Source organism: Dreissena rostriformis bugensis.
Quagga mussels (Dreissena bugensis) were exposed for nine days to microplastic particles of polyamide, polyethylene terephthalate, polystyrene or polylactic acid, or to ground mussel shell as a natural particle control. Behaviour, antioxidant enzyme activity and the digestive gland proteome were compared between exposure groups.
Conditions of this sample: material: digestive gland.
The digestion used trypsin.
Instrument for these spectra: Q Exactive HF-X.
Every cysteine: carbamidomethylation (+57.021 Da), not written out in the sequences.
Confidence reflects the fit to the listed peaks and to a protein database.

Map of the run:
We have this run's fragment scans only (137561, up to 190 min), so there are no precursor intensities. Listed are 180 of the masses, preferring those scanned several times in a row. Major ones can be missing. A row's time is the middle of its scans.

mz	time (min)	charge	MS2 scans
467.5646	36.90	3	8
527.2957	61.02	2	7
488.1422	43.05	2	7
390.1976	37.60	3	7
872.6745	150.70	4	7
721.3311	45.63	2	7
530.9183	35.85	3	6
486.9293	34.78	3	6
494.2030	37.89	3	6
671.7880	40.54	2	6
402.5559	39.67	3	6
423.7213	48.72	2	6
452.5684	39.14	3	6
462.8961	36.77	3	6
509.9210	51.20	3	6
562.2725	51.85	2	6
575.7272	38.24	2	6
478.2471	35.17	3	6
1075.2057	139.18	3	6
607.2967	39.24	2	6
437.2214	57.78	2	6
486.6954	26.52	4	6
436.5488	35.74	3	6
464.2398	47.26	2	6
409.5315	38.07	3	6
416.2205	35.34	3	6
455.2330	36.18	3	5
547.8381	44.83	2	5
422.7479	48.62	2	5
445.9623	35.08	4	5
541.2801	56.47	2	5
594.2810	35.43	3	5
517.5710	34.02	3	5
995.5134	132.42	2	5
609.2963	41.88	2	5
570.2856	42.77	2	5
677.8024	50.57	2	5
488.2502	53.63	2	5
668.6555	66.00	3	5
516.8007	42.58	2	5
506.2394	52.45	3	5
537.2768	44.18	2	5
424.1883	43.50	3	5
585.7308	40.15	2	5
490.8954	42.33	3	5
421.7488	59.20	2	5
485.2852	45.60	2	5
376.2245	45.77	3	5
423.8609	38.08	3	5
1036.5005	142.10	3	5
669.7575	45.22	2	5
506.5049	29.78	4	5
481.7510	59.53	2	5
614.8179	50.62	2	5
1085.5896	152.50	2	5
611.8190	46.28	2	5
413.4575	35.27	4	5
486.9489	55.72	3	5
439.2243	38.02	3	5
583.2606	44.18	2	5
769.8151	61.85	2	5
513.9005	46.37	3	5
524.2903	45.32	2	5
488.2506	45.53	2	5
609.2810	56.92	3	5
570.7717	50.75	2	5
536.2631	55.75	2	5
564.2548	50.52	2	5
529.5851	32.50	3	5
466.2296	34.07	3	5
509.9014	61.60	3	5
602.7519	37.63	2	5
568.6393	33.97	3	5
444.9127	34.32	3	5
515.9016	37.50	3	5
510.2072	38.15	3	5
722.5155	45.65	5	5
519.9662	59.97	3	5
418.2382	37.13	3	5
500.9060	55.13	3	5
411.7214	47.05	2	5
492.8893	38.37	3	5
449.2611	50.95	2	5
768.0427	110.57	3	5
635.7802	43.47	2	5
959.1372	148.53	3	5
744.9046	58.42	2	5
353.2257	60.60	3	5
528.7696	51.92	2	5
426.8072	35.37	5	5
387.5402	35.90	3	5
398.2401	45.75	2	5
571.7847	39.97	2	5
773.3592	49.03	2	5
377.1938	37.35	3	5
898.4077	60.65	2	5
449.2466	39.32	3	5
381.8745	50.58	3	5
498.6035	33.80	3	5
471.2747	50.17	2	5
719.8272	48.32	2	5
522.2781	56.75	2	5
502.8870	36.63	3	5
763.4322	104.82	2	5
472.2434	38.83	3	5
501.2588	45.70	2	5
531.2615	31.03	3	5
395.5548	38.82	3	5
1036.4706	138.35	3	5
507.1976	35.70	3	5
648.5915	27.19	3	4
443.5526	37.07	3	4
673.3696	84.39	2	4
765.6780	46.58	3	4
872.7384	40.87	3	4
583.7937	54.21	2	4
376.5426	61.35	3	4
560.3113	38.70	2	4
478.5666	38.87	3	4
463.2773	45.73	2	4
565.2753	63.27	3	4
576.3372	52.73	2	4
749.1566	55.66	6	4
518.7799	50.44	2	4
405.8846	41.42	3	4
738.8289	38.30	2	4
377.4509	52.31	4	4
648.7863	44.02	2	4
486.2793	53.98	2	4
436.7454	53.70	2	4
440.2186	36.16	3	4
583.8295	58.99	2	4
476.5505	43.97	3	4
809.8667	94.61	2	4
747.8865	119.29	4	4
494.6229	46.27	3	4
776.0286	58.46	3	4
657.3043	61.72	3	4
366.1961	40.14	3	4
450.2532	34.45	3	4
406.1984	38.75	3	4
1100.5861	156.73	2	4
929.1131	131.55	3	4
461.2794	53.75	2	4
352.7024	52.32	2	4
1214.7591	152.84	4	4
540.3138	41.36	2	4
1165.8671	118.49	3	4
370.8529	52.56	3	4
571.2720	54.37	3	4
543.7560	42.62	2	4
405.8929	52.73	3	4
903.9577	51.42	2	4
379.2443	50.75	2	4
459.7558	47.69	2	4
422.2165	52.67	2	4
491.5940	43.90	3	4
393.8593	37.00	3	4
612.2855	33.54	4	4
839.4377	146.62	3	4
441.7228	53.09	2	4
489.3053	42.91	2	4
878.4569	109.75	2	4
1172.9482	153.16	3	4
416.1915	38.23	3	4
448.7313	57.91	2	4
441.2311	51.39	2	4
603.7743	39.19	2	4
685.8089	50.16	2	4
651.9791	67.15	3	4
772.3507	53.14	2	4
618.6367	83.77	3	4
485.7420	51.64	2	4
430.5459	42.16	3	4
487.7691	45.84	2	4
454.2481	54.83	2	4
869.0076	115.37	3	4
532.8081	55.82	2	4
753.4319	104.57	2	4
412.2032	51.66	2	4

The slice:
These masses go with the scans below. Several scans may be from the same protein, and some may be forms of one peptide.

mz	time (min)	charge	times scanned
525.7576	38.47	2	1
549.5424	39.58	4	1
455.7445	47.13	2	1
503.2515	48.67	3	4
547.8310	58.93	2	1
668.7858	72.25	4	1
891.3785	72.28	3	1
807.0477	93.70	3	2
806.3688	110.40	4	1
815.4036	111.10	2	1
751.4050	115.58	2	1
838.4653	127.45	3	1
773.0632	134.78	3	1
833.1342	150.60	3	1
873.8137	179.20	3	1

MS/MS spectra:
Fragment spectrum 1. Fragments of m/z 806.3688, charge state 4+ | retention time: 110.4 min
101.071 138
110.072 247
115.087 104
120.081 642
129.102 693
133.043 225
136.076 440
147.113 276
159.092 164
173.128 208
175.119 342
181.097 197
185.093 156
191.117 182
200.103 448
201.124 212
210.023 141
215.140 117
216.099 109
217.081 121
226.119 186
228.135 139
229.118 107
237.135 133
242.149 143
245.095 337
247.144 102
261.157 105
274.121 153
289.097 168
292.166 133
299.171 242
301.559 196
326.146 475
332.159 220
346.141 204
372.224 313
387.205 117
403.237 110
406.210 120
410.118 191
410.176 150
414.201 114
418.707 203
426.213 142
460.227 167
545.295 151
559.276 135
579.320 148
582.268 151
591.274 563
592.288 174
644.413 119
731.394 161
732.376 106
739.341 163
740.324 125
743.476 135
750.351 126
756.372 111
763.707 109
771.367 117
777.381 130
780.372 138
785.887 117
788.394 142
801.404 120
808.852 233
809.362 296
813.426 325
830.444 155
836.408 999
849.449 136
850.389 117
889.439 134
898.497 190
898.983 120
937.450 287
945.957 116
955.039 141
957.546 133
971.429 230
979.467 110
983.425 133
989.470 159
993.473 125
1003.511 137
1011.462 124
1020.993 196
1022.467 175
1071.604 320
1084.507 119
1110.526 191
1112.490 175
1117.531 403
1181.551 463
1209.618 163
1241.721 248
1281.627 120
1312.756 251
Assignments:
| m/z | ion |
|---|---|
| 836.408 | y7 |
| 120.081 | Imm-F |
| 591.274 | y10++ |
| 1181.551 | y10 |
| 136.076 | Imm-Y |
| 175.119 | y1 |
| 937.450 | y8 |
| 110.072 | Imm-H |
| 971.429 | b17++ |
| 133.043 | Imm-C(cam) |
| 332.159 | b5++ |
| 346.141 | int PM(ox)T |
| 418.707 | y7++ |
| 460.227 | y8-H2O++ |
| 739.341 | y6 |
| 582.268 | y10-H2O++ |
| 579.320 | y5 |
| 559.276 | y10-CH4SO++ |
| 1084.507 | y9 |
First choice: YRN(deam)DIDSFLHSYMPGGSVPM(ox)TPCGLSFR selected as M+1, 80%; alternatively YRNDIDSFLHSYMPGGSVPM(ox)TPCGLSFR selected as M+2, 10%; alternatively other, 10%
A deamidated peptide is hard to tell from a heavier isotope of the unmodified one.
Protein: Endoglucanase (DPMN_047834, A0A9D4I3F6, Dreissena polymorpha)

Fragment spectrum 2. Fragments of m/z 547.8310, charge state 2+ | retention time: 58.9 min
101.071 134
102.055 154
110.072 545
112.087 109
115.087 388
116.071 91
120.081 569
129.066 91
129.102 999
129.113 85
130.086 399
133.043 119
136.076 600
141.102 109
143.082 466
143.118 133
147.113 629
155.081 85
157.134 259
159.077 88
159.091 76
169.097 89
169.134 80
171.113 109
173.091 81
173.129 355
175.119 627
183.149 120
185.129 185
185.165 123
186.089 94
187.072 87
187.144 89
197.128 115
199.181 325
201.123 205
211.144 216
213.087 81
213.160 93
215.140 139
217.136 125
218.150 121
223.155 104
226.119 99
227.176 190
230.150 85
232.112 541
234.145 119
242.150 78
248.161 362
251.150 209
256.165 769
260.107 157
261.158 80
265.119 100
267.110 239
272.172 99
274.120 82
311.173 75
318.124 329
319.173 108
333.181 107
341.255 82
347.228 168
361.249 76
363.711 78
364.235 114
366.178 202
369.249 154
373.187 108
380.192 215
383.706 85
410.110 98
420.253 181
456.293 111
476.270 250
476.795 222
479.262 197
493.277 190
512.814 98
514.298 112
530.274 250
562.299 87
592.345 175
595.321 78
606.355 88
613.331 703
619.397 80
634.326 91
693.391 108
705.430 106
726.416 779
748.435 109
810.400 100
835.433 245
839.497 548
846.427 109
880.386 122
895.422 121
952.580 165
Assignments:
| m/z | ion |
|---|---|
| 129.102 | y1-H2O |
| 726.416 | y6 |
| 256.165 | b3 |
| 613.331 | y5 |
| 147.113 | y1 |
| 839.497 | y7 |
| 110.072 | Imm-H |
| 143.082 | b2 |
| 130.086 | y1-NH3 |
| 115.087 | a2 |
| 248.161 | y2 |
| 476.270 | y4 |
| 476.795 | y8++ |
| 380.192 | int LHE |
| 366.178 | int HEV |
| 479.262 | int LHEV |
| 493.277 | int LLHE |
| 420.253 | y7++ |
| 347.228 | y3 |
| 952.580 | y8 |
| 369.249 | b4 |
| 102.055 | Imm-E |
| 364.235 | int LLH |
| 748.435 | b7 |
| 230.150 | y2-H2O |
| 341.255 | a4 |
| 619.397 | b6 |
| 363.711 | y6++ |
| 595.321 | y5-H2O |
First choice: AALLLHEVTK, 99%
Protein: Endoglucanase (DPMN_047834, A0A9D4I3F6, Dreissena polymorpha)

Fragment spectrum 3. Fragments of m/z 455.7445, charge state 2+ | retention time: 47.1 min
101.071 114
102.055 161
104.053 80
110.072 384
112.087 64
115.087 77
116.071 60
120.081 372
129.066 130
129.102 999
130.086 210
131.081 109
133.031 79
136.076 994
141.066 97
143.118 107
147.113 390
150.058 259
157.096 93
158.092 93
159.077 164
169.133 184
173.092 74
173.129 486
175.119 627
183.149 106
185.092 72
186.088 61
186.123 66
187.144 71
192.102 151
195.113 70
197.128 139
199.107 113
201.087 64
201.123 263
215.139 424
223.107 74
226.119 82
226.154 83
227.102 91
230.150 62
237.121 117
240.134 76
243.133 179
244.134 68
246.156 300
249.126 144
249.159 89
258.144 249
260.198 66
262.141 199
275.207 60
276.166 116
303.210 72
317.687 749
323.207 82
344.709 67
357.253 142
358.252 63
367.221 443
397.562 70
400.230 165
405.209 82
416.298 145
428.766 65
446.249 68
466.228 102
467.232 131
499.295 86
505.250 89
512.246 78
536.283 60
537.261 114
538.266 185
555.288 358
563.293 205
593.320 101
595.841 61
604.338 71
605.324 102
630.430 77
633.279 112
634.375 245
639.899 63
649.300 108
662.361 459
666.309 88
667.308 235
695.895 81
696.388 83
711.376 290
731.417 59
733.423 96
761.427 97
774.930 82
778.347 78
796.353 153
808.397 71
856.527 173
Assignments: nothing assigned
First choice: unidentified

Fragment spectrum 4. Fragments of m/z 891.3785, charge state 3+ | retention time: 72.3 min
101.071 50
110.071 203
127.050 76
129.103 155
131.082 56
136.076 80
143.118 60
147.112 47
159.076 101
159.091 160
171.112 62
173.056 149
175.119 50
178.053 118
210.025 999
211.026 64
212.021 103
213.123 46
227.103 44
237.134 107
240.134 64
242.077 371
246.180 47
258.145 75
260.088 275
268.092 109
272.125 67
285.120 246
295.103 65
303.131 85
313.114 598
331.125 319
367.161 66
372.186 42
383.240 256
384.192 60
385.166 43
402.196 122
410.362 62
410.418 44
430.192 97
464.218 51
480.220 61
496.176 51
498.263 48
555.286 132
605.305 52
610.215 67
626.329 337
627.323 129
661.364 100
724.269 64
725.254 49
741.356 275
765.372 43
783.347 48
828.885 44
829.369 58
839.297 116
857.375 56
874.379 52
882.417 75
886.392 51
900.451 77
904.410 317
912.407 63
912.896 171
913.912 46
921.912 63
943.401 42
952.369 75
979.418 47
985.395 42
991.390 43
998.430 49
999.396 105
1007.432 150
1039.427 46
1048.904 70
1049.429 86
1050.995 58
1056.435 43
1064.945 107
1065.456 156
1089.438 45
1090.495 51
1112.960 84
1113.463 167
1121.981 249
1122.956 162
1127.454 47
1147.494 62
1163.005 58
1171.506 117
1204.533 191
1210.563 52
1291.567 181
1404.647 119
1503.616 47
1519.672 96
Assignments: nothing assigned
First choice: no reliable match

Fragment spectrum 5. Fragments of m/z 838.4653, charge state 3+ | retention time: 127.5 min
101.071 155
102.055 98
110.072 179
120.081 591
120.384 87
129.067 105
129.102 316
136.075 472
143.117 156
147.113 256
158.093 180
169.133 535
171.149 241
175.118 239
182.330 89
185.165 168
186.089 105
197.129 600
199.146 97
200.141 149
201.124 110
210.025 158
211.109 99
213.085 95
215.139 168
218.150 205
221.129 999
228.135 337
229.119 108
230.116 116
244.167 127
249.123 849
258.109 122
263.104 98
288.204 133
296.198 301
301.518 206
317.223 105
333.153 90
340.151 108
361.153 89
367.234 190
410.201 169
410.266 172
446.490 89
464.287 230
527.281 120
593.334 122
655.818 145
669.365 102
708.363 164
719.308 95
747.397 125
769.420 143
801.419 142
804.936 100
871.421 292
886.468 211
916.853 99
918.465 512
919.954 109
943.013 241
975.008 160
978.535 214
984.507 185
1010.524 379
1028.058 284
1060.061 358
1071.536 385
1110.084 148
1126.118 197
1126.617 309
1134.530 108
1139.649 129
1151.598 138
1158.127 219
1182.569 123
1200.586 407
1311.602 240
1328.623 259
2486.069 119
Assignments:
| m/z | ion |
|---|---|
| 918.465 | y16++ |
| 136.075 | Imm-Y |
| 1010.524 | y18++ |
| 1060.061 | y19++ |
| 1126.617 | y21-CH4SO++ iso1 |
| 296.198 | b3 |
| 1028.058 | y19-CH4SO++ |
| 171.149 | a2 |
| 943.013 | y17-CH4SO++ |
| 175.118 | y1 |
| 1158.127 | y21++ |
| 978.535 | y18-CH4SO++ |
| 886.468 | y16-CH4SO++ |
| 1126.118 | y21-CH4SO++ |
| 158.093 | y1-NH3 |
| 975.008 | y17++ |
| 769.420 | y14-CH4SO++ |
| 801.419 | y14++ |
| 288.204 | y2 |
| 102.055 | Imm-E |
| 199.146 | b2 |
First choice: VVPVVALYAGRPEM(ox)LSVAEQ(deam)VIR, 70%; alternatively other, 30%
Protein: Uncharacterized protein (DPMN_150433, A0A9D4FGF9, Dreissena polymorpha), if the peptide is right

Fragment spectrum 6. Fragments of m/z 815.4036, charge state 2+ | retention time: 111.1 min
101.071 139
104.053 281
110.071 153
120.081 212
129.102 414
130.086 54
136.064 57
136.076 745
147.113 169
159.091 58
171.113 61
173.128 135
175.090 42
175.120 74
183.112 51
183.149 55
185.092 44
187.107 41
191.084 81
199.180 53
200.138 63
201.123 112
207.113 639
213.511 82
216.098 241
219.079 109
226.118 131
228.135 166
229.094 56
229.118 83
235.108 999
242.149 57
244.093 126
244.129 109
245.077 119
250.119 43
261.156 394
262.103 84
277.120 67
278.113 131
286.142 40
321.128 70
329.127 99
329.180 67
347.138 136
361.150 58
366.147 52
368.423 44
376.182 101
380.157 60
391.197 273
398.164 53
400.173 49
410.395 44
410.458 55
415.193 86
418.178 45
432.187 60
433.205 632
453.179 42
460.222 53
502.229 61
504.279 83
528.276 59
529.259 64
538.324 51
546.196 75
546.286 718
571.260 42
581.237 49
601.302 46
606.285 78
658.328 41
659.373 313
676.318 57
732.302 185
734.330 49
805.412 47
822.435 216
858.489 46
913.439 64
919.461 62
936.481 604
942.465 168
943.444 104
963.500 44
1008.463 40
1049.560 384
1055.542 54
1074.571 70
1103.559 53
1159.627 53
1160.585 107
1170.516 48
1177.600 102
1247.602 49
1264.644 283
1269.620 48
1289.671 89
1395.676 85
Assignments:
| m/z | ion |
|---|---|
| 235.108 | b2 |
| 136.076 | Imm-Y |
| 546.286 | y5 |
| 207.113 | a2 |
| 433.205 | y4 |
| 936.481 | y8 |
| 129.102 | y1-H2O |
| 261.156 | y2 |
| 1049.560 | y9 |
| 659.373 | y6 |
| 1264.644 | y11 |
| 104.053 | Imm-M |
| 391.197 | int INY |
| 216.098 | int SQ |
| 822.435 | y7 |
| 147.113 | y1 |
| 228.135 | int IN |
| 101.071 | Imm-Q |
| 347.138 | int MSQ |
| 278.113 | int NY |
| 219.079 | int MS |
| 244.129 | y2-NH3 |
| 1160.585 | y10-NH3 |
| 376.182 | y3 |
| 329.127 | int MSQ-H2O |
| 415.193 | y4-H2O |
| 1395.676 | y12 |
| 504.279 | int INYI |
| 191.084 | int MS-CO |
| 329.180 | int SQI |
| 529.259 | y5-NH3 |
| 200.138 | int IN-CO |
| 919.461 | y8-NH3 |
| 171.113 | int LG |
| 528.276 | y5-H2O |
| 676.318 | b6-H2O |
| 242.149 | int QI |
| 130.086 | y1-NH3 |
| 460.222 | int MSQI |
| 366.147 | b3 |
| 581.237 | b5 |
| 805.412 | y7-NH3 |
| 250.119 | int NY-CO |
| 453.179 | b4 |
First choice: YAMSQINYILGDNK, 99%
Protein: Endoglucanase (DPMN_047834, A0A9D4I3F6, Dreissena polymorpha)

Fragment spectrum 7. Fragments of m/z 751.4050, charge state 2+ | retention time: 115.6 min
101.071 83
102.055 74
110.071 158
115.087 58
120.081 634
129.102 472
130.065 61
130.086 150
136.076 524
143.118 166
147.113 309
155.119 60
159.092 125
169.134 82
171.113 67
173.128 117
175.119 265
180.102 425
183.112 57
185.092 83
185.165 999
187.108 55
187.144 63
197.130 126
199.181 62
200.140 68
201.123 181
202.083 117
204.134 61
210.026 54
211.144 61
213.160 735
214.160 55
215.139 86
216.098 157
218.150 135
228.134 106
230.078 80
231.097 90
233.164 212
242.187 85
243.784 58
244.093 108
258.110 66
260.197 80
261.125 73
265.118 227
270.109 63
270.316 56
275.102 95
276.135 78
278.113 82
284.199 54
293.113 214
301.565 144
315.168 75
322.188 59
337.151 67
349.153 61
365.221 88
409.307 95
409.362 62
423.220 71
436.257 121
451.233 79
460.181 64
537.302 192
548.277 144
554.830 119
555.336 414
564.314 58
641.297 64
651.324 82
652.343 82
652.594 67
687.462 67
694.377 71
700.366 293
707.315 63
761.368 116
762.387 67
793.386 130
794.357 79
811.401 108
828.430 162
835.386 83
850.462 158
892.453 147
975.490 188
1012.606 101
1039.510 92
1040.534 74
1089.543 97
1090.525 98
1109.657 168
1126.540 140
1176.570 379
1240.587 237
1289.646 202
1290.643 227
Assignments:
| m/z | ion |
|---|---|
| 185.165 | a2 |
| 213.160 | b2 |
| 120.081 | Imm-F |
| 136.076 | Imm-Y |
| 129.102 | y1-H2O |
| 1176.570 | y10 |
| 147.113 | y1 |
| 700.366 | y6 |
| 1290.643 | y11 iso1 |
| 1289.646 | y11 |
| 537.302 | y5 |
| 975.490 | y8 |
| 201.123 | y2-NH3 |
| 828.430 | y7 |
| 130.086 | y1-NH3 |
| 218.150 | y2 |
| 436.257 | y4 |
| 811.401 | y7-NH3 |
| 1089.543 | y9 |
| 365.221 | y3 |
| 101.071 | Imm-Q |
| 315.168 | int LSN |
| 200.140 | y2-H2O |
| 349.153 | int SNF |
First choice: LVLSNFQYTAFAK, 99%
Protein: Lysosome-associated membrane glycoprotein 1 (DPMN_139399, A0A9D4G5N4, Dreissena polymorpha)

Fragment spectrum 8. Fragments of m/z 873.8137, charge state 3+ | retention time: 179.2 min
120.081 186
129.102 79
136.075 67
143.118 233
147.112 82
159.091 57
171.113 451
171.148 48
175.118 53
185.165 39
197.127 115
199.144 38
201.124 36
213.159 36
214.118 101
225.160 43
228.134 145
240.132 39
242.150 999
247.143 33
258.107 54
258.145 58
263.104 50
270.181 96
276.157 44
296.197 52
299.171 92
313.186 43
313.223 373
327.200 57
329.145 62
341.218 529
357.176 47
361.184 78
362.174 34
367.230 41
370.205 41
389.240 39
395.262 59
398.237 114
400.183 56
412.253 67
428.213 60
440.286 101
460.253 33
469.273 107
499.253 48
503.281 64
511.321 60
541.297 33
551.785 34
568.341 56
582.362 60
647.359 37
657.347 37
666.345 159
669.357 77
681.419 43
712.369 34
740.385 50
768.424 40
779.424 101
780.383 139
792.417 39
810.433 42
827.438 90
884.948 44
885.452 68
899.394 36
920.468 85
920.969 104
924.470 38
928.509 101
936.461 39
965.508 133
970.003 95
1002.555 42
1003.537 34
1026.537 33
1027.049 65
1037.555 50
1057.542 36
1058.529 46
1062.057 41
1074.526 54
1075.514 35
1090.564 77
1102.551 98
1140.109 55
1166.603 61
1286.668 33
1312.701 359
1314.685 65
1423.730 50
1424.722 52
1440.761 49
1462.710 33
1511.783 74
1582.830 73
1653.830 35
Assignments:
| m/z | ion |
|---|---|
| 242.150 | b3 |
| 341.218 | b4 |
| 171.113 | b2 |
| 313.223 | a4 |
| 1312.701 | y10 |
| 143.118 | a2 |
| 666.345 | y5 |
| 228.134 | int NL |
| 965.508 | y7 |
| 920.969 | y16++ iso1 |
| 779.424 | y6 |
| 440.286 | b5 |
| 214.118 | int AAA |
| 1102.551 | y8 |
| 270.181 | int AVV |
| 970.003 | y17++ |
| 827.438 | y14++ |
| 920.468 | y16++ |
| 147.112 | y1 |
| 129.102 | y1-H2O |
| 1090.564 | y20++ |
| 1511.783 | y12 |
| 1582.830 | y13 |
| 885.452 | y15++ iso1 |
| 136.075 | Imm-Y |
| 503.281 | y4 |
| 329.145 | int ADAA |
| 258.145 | y2-H2O |
| 327.200 | int AVVG |
| 159.091 | Imm-W |
| 568.341 | b7 |
| 1140.109 | y21++ |
| 258.107 | int ADA |
| 1424.722 | y11-NH3 iso1 |
| 1423.730 | y11-NH3 |
| 1440.761 | y11 |
| 171.148 | int VV-CO |
| 357.176 | int NLE |
| 276.157 | y2 |
| 884.948 | y15++ |
| 681.419 | b8 |
| 1062.057 | y19++ |
| 185.165 | int LV-CO |
| 389.240 | y3 |
| 199.144 | int VV |
| 647.359 | int PLHWI |
| 213.159 | int LV |
| 712.369 | y11-NH3++ |
| 551.785 | y8++ |
| 1026.537 | y18++ |
First choice: VAAVVGALVADAAAQPLHWIYNLEK, 99%
Protein: Uncharacterized protein (DPMN_150433, A0A9D4FGF9, Dreissena polymorpha)

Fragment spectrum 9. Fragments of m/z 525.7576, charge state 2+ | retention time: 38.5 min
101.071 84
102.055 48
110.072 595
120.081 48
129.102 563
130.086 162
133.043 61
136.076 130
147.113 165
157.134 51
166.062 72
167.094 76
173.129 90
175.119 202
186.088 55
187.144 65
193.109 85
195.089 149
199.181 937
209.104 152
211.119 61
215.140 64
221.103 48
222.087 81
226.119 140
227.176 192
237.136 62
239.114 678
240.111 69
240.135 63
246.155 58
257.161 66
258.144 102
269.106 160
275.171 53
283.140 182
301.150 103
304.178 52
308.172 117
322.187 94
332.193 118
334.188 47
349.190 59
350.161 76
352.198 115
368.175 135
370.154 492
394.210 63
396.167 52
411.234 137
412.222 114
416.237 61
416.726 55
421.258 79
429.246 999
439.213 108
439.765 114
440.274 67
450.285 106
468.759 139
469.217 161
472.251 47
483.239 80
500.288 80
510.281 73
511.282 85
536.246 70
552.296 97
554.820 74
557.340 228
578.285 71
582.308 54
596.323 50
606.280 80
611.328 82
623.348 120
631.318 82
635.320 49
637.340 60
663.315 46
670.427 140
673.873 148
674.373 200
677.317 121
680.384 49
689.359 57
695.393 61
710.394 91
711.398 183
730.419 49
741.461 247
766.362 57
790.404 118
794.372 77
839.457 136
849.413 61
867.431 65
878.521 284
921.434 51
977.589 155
Assignments: nothing assigned
First choice: no reliable match

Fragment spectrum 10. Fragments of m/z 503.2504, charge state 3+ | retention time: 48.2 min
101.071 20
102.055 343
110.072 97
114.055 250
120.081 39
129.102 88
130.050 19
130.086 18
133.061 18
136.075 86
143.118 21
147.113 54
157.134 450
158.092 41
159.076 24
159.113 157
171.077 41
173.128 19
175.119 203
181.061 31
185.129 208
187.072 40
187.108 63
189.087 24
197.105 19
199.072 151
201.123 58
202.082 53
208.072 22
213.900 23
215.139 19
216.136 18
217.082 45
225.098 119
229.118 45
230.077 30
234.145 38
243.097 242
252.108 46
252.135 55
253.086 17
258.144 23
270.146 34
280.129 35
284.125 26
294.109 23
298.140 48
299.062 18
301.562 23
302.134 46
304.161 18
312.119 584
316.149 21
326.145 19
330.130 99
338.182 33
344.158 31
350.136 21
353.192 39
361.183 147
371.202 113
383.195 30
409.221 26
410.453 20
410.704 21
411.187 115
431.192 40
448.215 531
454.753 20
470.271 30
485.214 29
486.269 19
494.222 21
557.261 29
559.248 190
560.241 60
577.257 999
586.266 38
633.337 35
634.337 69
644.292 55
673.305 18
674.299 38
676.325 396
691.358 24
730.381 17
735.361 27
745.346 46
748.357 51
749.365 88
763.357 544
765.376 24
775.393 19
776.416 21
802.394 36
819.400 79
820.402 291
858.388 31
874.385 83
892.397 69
Assignments:
| m/z | ion |
|---|---|
| 175.119 | y1 |
| 225.098 | b2 |
| 110.072 | Imm-H |
| 644.292 | y5 |
| 748.357 | b7-NH3 |
| 158.092 | y1-NH3 |
| 633.337 | b6-NH3 |
| 338.182 | b3 |
| 858.388 | y7 |
| 383.195 | b7++ |
| 485.214 | y8-NH3++ |
| 557.261 | y4 |
| 409.221 | b4 |
| 101.071 | Imm-Q |
| 197.105 | a2 |
First choice: SHIAIQDVSHNMR, 90%
Protein: Biogenesis of lysosome-related organelles complex 1 subunit 3 (DPMN_045709, A0A9D4D4V2, Dreissena polymorpha)

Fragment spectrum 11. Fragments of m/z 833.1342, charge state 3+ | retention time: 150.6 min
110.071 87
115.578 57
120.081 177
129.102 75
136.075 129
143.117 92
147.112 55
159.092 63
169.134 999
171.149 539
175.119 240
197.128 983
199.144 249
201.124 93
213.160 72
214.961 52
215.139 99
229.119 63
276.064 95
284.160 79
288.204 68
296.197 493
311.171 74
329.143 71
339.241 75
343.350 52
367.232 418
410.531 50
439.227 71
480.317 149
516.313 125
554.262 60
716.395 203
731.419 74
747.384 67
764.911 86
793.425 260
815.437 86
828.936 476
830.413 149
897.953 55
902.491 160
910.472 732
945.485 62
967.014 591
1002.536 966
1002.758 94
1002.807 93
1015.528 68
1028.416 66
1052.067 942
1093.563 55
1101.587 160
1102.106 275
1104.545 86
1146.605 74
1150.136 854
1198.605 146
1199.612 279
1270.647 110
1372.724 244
Assignments:
| m/z | ion |
|---|---|
| 169.134 | int VP-CO |
| 197.128 | int VP |
| 1002.536 | y18++ |
| 1052.067 | y19++ |
| 1150.136 | y21++ |
| 910.472 | y16++ |
| 967.014 | y17++ |
| 171.149 | a2 |
| 296.197 | b3 |
| 828.936 | y15++ |
| 367.232 | int PVVA |
| 793.425 | y14++ |
| 199.144 | b2 |
| 1372.724 | y12 |
| 175.119 | y1 |
| 716.395 | y6 |
| 1101.587 | y20++ |
| 902.491 | y8 |
| 480.317 | int PVVAL |
| 136.075 | Imm-Y |
| 516.313 | y4 |
| 201.124 | int LS |
| 764.911 | y13++ |
| 1146.605 | y10 |
| 213.160 | int VI |
| 288.204 | y2 |
| 229.119 | int Q(deam)V |
First choice: VVPVVALYAGRPEMLSVAEQ(deam)VIR, 95%
Protein: Uncharacterized protein (DPMN_150433, A0A9D4FGF9, Dreissena polymorpha)

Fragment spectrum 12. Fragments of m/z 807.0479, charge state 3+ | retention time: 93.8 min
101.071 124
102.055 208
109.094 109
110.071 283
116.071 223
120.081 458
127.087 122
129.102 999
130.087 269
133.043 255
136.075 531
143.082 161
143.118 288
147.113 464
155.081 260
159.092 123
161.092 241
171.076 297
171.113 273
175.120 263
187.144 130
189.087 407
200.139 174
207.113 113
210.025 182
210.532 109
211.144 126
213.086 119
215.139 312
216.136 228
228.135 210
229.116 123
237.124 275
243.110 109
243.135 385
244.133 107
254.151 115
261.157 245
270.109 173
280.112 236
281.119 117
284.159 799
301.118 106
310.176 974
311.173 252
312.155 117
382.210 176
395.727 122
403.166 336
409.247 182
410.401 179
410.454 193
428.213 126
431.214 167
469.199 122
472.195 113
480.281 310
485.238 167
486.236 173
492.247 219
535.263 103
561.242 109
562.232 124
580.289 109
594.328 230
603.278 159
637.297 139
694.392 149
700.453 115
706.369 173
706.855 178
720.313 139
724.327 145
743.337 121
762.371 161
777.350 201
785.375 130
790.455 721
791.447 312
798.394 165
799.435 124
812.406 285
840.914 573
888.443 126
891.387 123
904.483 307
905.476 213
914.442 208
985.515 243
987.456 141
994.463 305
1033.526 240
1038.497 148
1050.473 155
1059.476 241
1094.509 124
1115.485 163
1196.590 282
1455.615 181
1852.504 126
Assignments:
| m/z | ion |
|---|---|
| 129.102 | y1-H2O |
| 310.176 | y2 |
| 284.159 | b3-H2O |
| 790.455 | y7 |
| 840.914 | y15++ |
| 136.075 | Imm-Y |
| 147.113 | y1 |
| 120.081 | Imm-F |
| 189.087 | b2 |
| 403.166 | int LEC |
| 480.281 | y4 |
| 904.483 | y8 |
| 994.463 | y17++ |
| 171.076 | b2-H2O |
| 812.406 | y14++ |
| 1196.590 | y10 |
| 130.087 | y1-NH3 |
| 133.043 | Imm-C(cam) |
| 311.173 | int NPV |
| 161.092 | a2 |
| 1033.526 | y9 |
| 594.328 | y5 |
| 102.055 | Imm-E |
| 914.442 | y16++ |
| 409.247 | y3 |
| 382.210 | int PVNA |
| 270.109 | int GPN(deam) |
| 706.369 | y12++ |
| 431.214 | b4 |
| 1050.473 | y18-NH3++ |
| 428.213 | int PN(deam)SK |
| 395.727 | y7++ |
First choice: STLECFGPN(deam)SKYENPVNAVYK selected as M+1, 90%
Protein: Uncharacterized protein (DPMN_150433, A0A9D4FGF9, Dreissena polymorpha)

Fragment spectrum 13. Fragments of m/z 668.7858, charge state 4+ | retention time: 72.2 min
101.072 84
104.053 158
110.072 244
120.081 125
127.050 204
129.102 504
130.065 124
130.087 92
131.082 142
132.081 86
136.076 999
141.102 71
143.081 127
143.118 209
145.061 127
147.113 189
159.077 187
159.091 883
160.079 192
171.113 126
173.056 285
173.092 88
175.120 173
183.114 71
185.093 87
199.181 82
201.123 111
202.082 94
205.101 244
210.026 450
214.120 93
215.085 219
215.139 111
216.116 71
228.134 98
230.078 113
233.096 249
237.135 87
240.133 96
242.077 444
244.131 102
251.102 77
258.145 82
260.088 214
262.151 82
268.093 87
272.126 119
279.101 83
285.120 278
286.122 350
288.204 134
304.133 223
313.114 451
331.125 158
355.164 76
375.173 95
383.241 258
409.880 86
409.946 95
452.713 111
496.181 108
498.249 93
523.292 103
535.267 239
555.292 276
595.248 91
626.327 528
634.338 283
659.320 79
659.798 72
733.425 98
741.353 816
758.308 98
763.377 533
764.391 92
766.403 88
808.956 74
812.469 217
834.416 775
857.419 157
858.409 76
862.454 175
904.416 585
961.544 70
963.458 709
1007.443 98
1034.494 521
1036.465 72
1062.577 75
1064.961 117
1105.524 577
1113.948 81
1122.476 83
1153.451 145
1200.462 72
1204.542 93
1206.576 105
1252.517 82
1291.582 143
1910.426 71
Assignments: nothing assigned
First choice: no reliable match

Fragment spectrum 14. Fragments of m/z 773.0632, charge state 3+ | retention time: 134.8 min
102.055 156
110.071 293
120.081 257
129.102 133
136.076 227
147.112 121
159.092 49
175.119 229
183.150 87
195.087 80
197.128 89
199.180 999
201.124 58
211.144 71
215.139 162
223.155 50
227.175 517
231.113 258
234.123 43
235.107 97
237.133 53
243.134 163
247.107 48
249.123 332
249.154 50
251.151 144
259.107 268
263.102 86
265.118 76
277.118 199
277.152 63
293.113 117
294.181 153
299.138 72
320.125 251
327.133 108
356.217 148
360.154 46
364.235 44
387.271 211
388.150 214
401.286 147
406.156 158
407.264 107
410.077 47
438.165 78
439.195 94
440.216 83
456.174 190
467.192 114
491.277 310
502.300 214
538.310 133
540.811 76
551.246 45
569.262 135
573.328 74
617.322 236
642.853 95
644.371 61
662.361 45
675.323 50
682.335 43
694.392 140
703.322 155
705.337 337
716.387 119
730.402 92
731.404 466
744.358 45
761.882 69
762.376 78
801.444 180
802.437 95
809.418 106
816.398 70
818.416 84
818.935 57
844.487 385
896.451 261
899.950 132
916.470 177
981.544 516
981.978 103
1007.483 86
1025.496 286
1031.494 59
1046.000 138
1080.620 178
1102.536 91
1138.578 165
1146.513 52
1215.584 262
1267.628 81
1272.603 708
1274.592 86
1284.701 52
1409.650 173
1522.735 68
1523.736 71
Assignments:
| m/z | ion |
|---|---|
| 199.180 | a2 |
| 1272.603 | y12 |
| 227.175 | b2 |
| 705.337 | y13++ |
| 110.071 | Imm-H |
| 1215.584 | y11 |
| 617.322 | y5 |
| 175.119 | y1 |
| 136.076 | Imm-Y |
| 502.300 | y4 |
| 387.271 | y3 |
| 456.174 | int EYY |
| 801.444 | y7 |
| 916.470 | y8 |
| 1409.650 | y13 |
| 102.055 | Imm-E |
| 356.217 | b3 |
| 1046.000 | y18++ |
| 569.262 | int LEYY |
| 899.950 | y16++ |
| 809.418 | y15-H2O++ |
| 730.402 | y6 |
| 1102.536 | y19++ |
| 818.416 | y15++ |
| 440.216 | int YYI |
| 438.165 | int EYY-H2O |
| 1523.736 | y14 iso1 |
| 761.882 | y14++ |
| 1522.735 | y14 |
| 1031.494 | y9 |
| 551.246 | y10-NH3++ |
| 364.235 | int ILH |
| 682.335 | b5 |
First choice: LLEYYILHGPSDDAIDDVIR, 99%
Protein: Uncharacterized protein (DPMN_150433, A0A9D4FGF9, Dreissena polymorpha)
Likely also present: DFGFVHLSAGDLLR/2 at m/z 773.90, with b2 263.102, b3 320.125, y3 401.286, b4 467.192, y6 644.371, b6 703.322, y7 731.404, b7 816.398, y8 844.487, y9 981.544, b11 1146.513, y12 1284.701

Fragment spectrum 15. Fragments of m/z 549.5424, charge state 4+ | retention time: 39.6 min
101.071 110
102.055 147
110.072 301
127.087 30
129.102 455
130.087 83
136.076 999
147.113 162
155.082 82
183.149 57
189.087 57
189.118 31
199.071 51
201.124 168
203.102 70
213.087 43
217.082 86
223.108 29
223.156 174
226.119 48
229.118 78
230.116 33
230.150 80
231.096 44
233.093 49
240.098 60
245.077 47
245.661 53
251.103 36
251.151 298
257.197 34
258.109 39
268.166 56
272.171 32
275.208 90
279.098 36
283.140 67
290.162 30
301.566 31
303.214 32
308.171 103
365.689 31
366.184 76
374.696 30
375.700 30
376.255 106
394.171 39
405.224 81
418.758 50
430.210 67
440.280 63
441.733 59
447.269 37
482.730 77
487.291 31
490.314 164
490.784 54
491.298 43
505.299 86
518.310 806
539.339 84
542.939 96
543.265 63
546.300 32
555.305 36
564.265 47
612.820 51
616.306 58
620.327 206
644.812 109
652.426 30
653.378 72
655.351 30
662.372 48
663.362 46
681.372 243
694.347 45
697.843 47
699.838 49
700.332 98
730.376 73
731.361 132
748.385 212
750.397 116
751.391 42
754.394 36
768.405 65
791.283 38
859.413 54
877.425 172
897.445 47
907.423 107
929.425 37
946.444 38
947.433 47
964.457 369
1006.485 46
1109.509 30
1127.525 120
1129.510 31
Assignments: nothing assigned
First choice: no reliable match

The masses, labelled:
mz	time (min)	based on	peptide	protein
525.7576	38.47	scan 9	unknown	-
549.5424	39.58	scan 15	unknown	-
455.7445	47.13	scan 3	unknown	-
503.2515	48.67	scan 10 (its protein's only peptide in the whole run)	SHIAIQDVSHNMR	Biogenesis of lysosome-related organelles complex 1 subunit 3 (A0A9D4D4V2) (rests on one peptide)
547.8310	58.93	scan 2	AALLLHEVTK	Endoglucanase (A0A9D4I3F6)
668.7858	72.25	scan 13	unknown	-
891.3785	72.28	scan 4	unknown	-
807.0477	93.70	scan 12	STLECFGPN(deam)SKYENPVNAVYK selected as M+1	Uncharacterized protein (A0A9D4FGF9)
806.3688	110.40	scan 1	YRN(deam)DIDSFLHSYMPGGSVPM(ox)TPCGLSFR selected as M+1 (uncertain)	Endoglucanase (A0A9D4I3F6)
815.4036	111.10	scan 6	YAMSQINYILGDNK	Endoglucanase (A0A9D4I3F6)
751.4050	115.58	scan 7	LVLSNFQYTAFAK	Lysosome-associated membrane glycoprotein 1 (A0A9D4G5N4)
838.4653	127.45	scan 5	VVPVVALYAGRPEM(ox)LSVAEQ(deam)VIR (uncertain)	Uncharacterized protein (A0A9D4FGF9), if the peptide is right
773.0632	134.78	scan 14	LLEYYILHGPSDDAIDDVIR	Uncharacterized protein (A0A9D4FGF9)
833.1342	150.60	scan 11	VVPVVALYAGRPEMLSVAEQ(deam)VIR	Uncharacterized protein (A0A9D4FGF9)
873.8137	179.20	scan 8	VAAVVGALVADAAAQPLHWIYNLEK	Uncharacterized protein (A0A9D4FGF9)

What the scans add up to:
- Scans 1, 2 and 6: 3 peptides of Endoglucanase (DPMN_047834, A0A9D4I3F6, Dreissena polymorpha). These scans cover residues 406-415, 419-446 and 478-491 of its 592 residues.
- Scans 8, 11, 12 and 14: 4 peptides of Uncharacterized protein (DPMN_150433, A0A9D4FGF9, Dreissena polymorpha). These scans cover residues 10-34, 91-111, 162-184 and 202-221 of its 263 residues. Scan 5 may belong here too.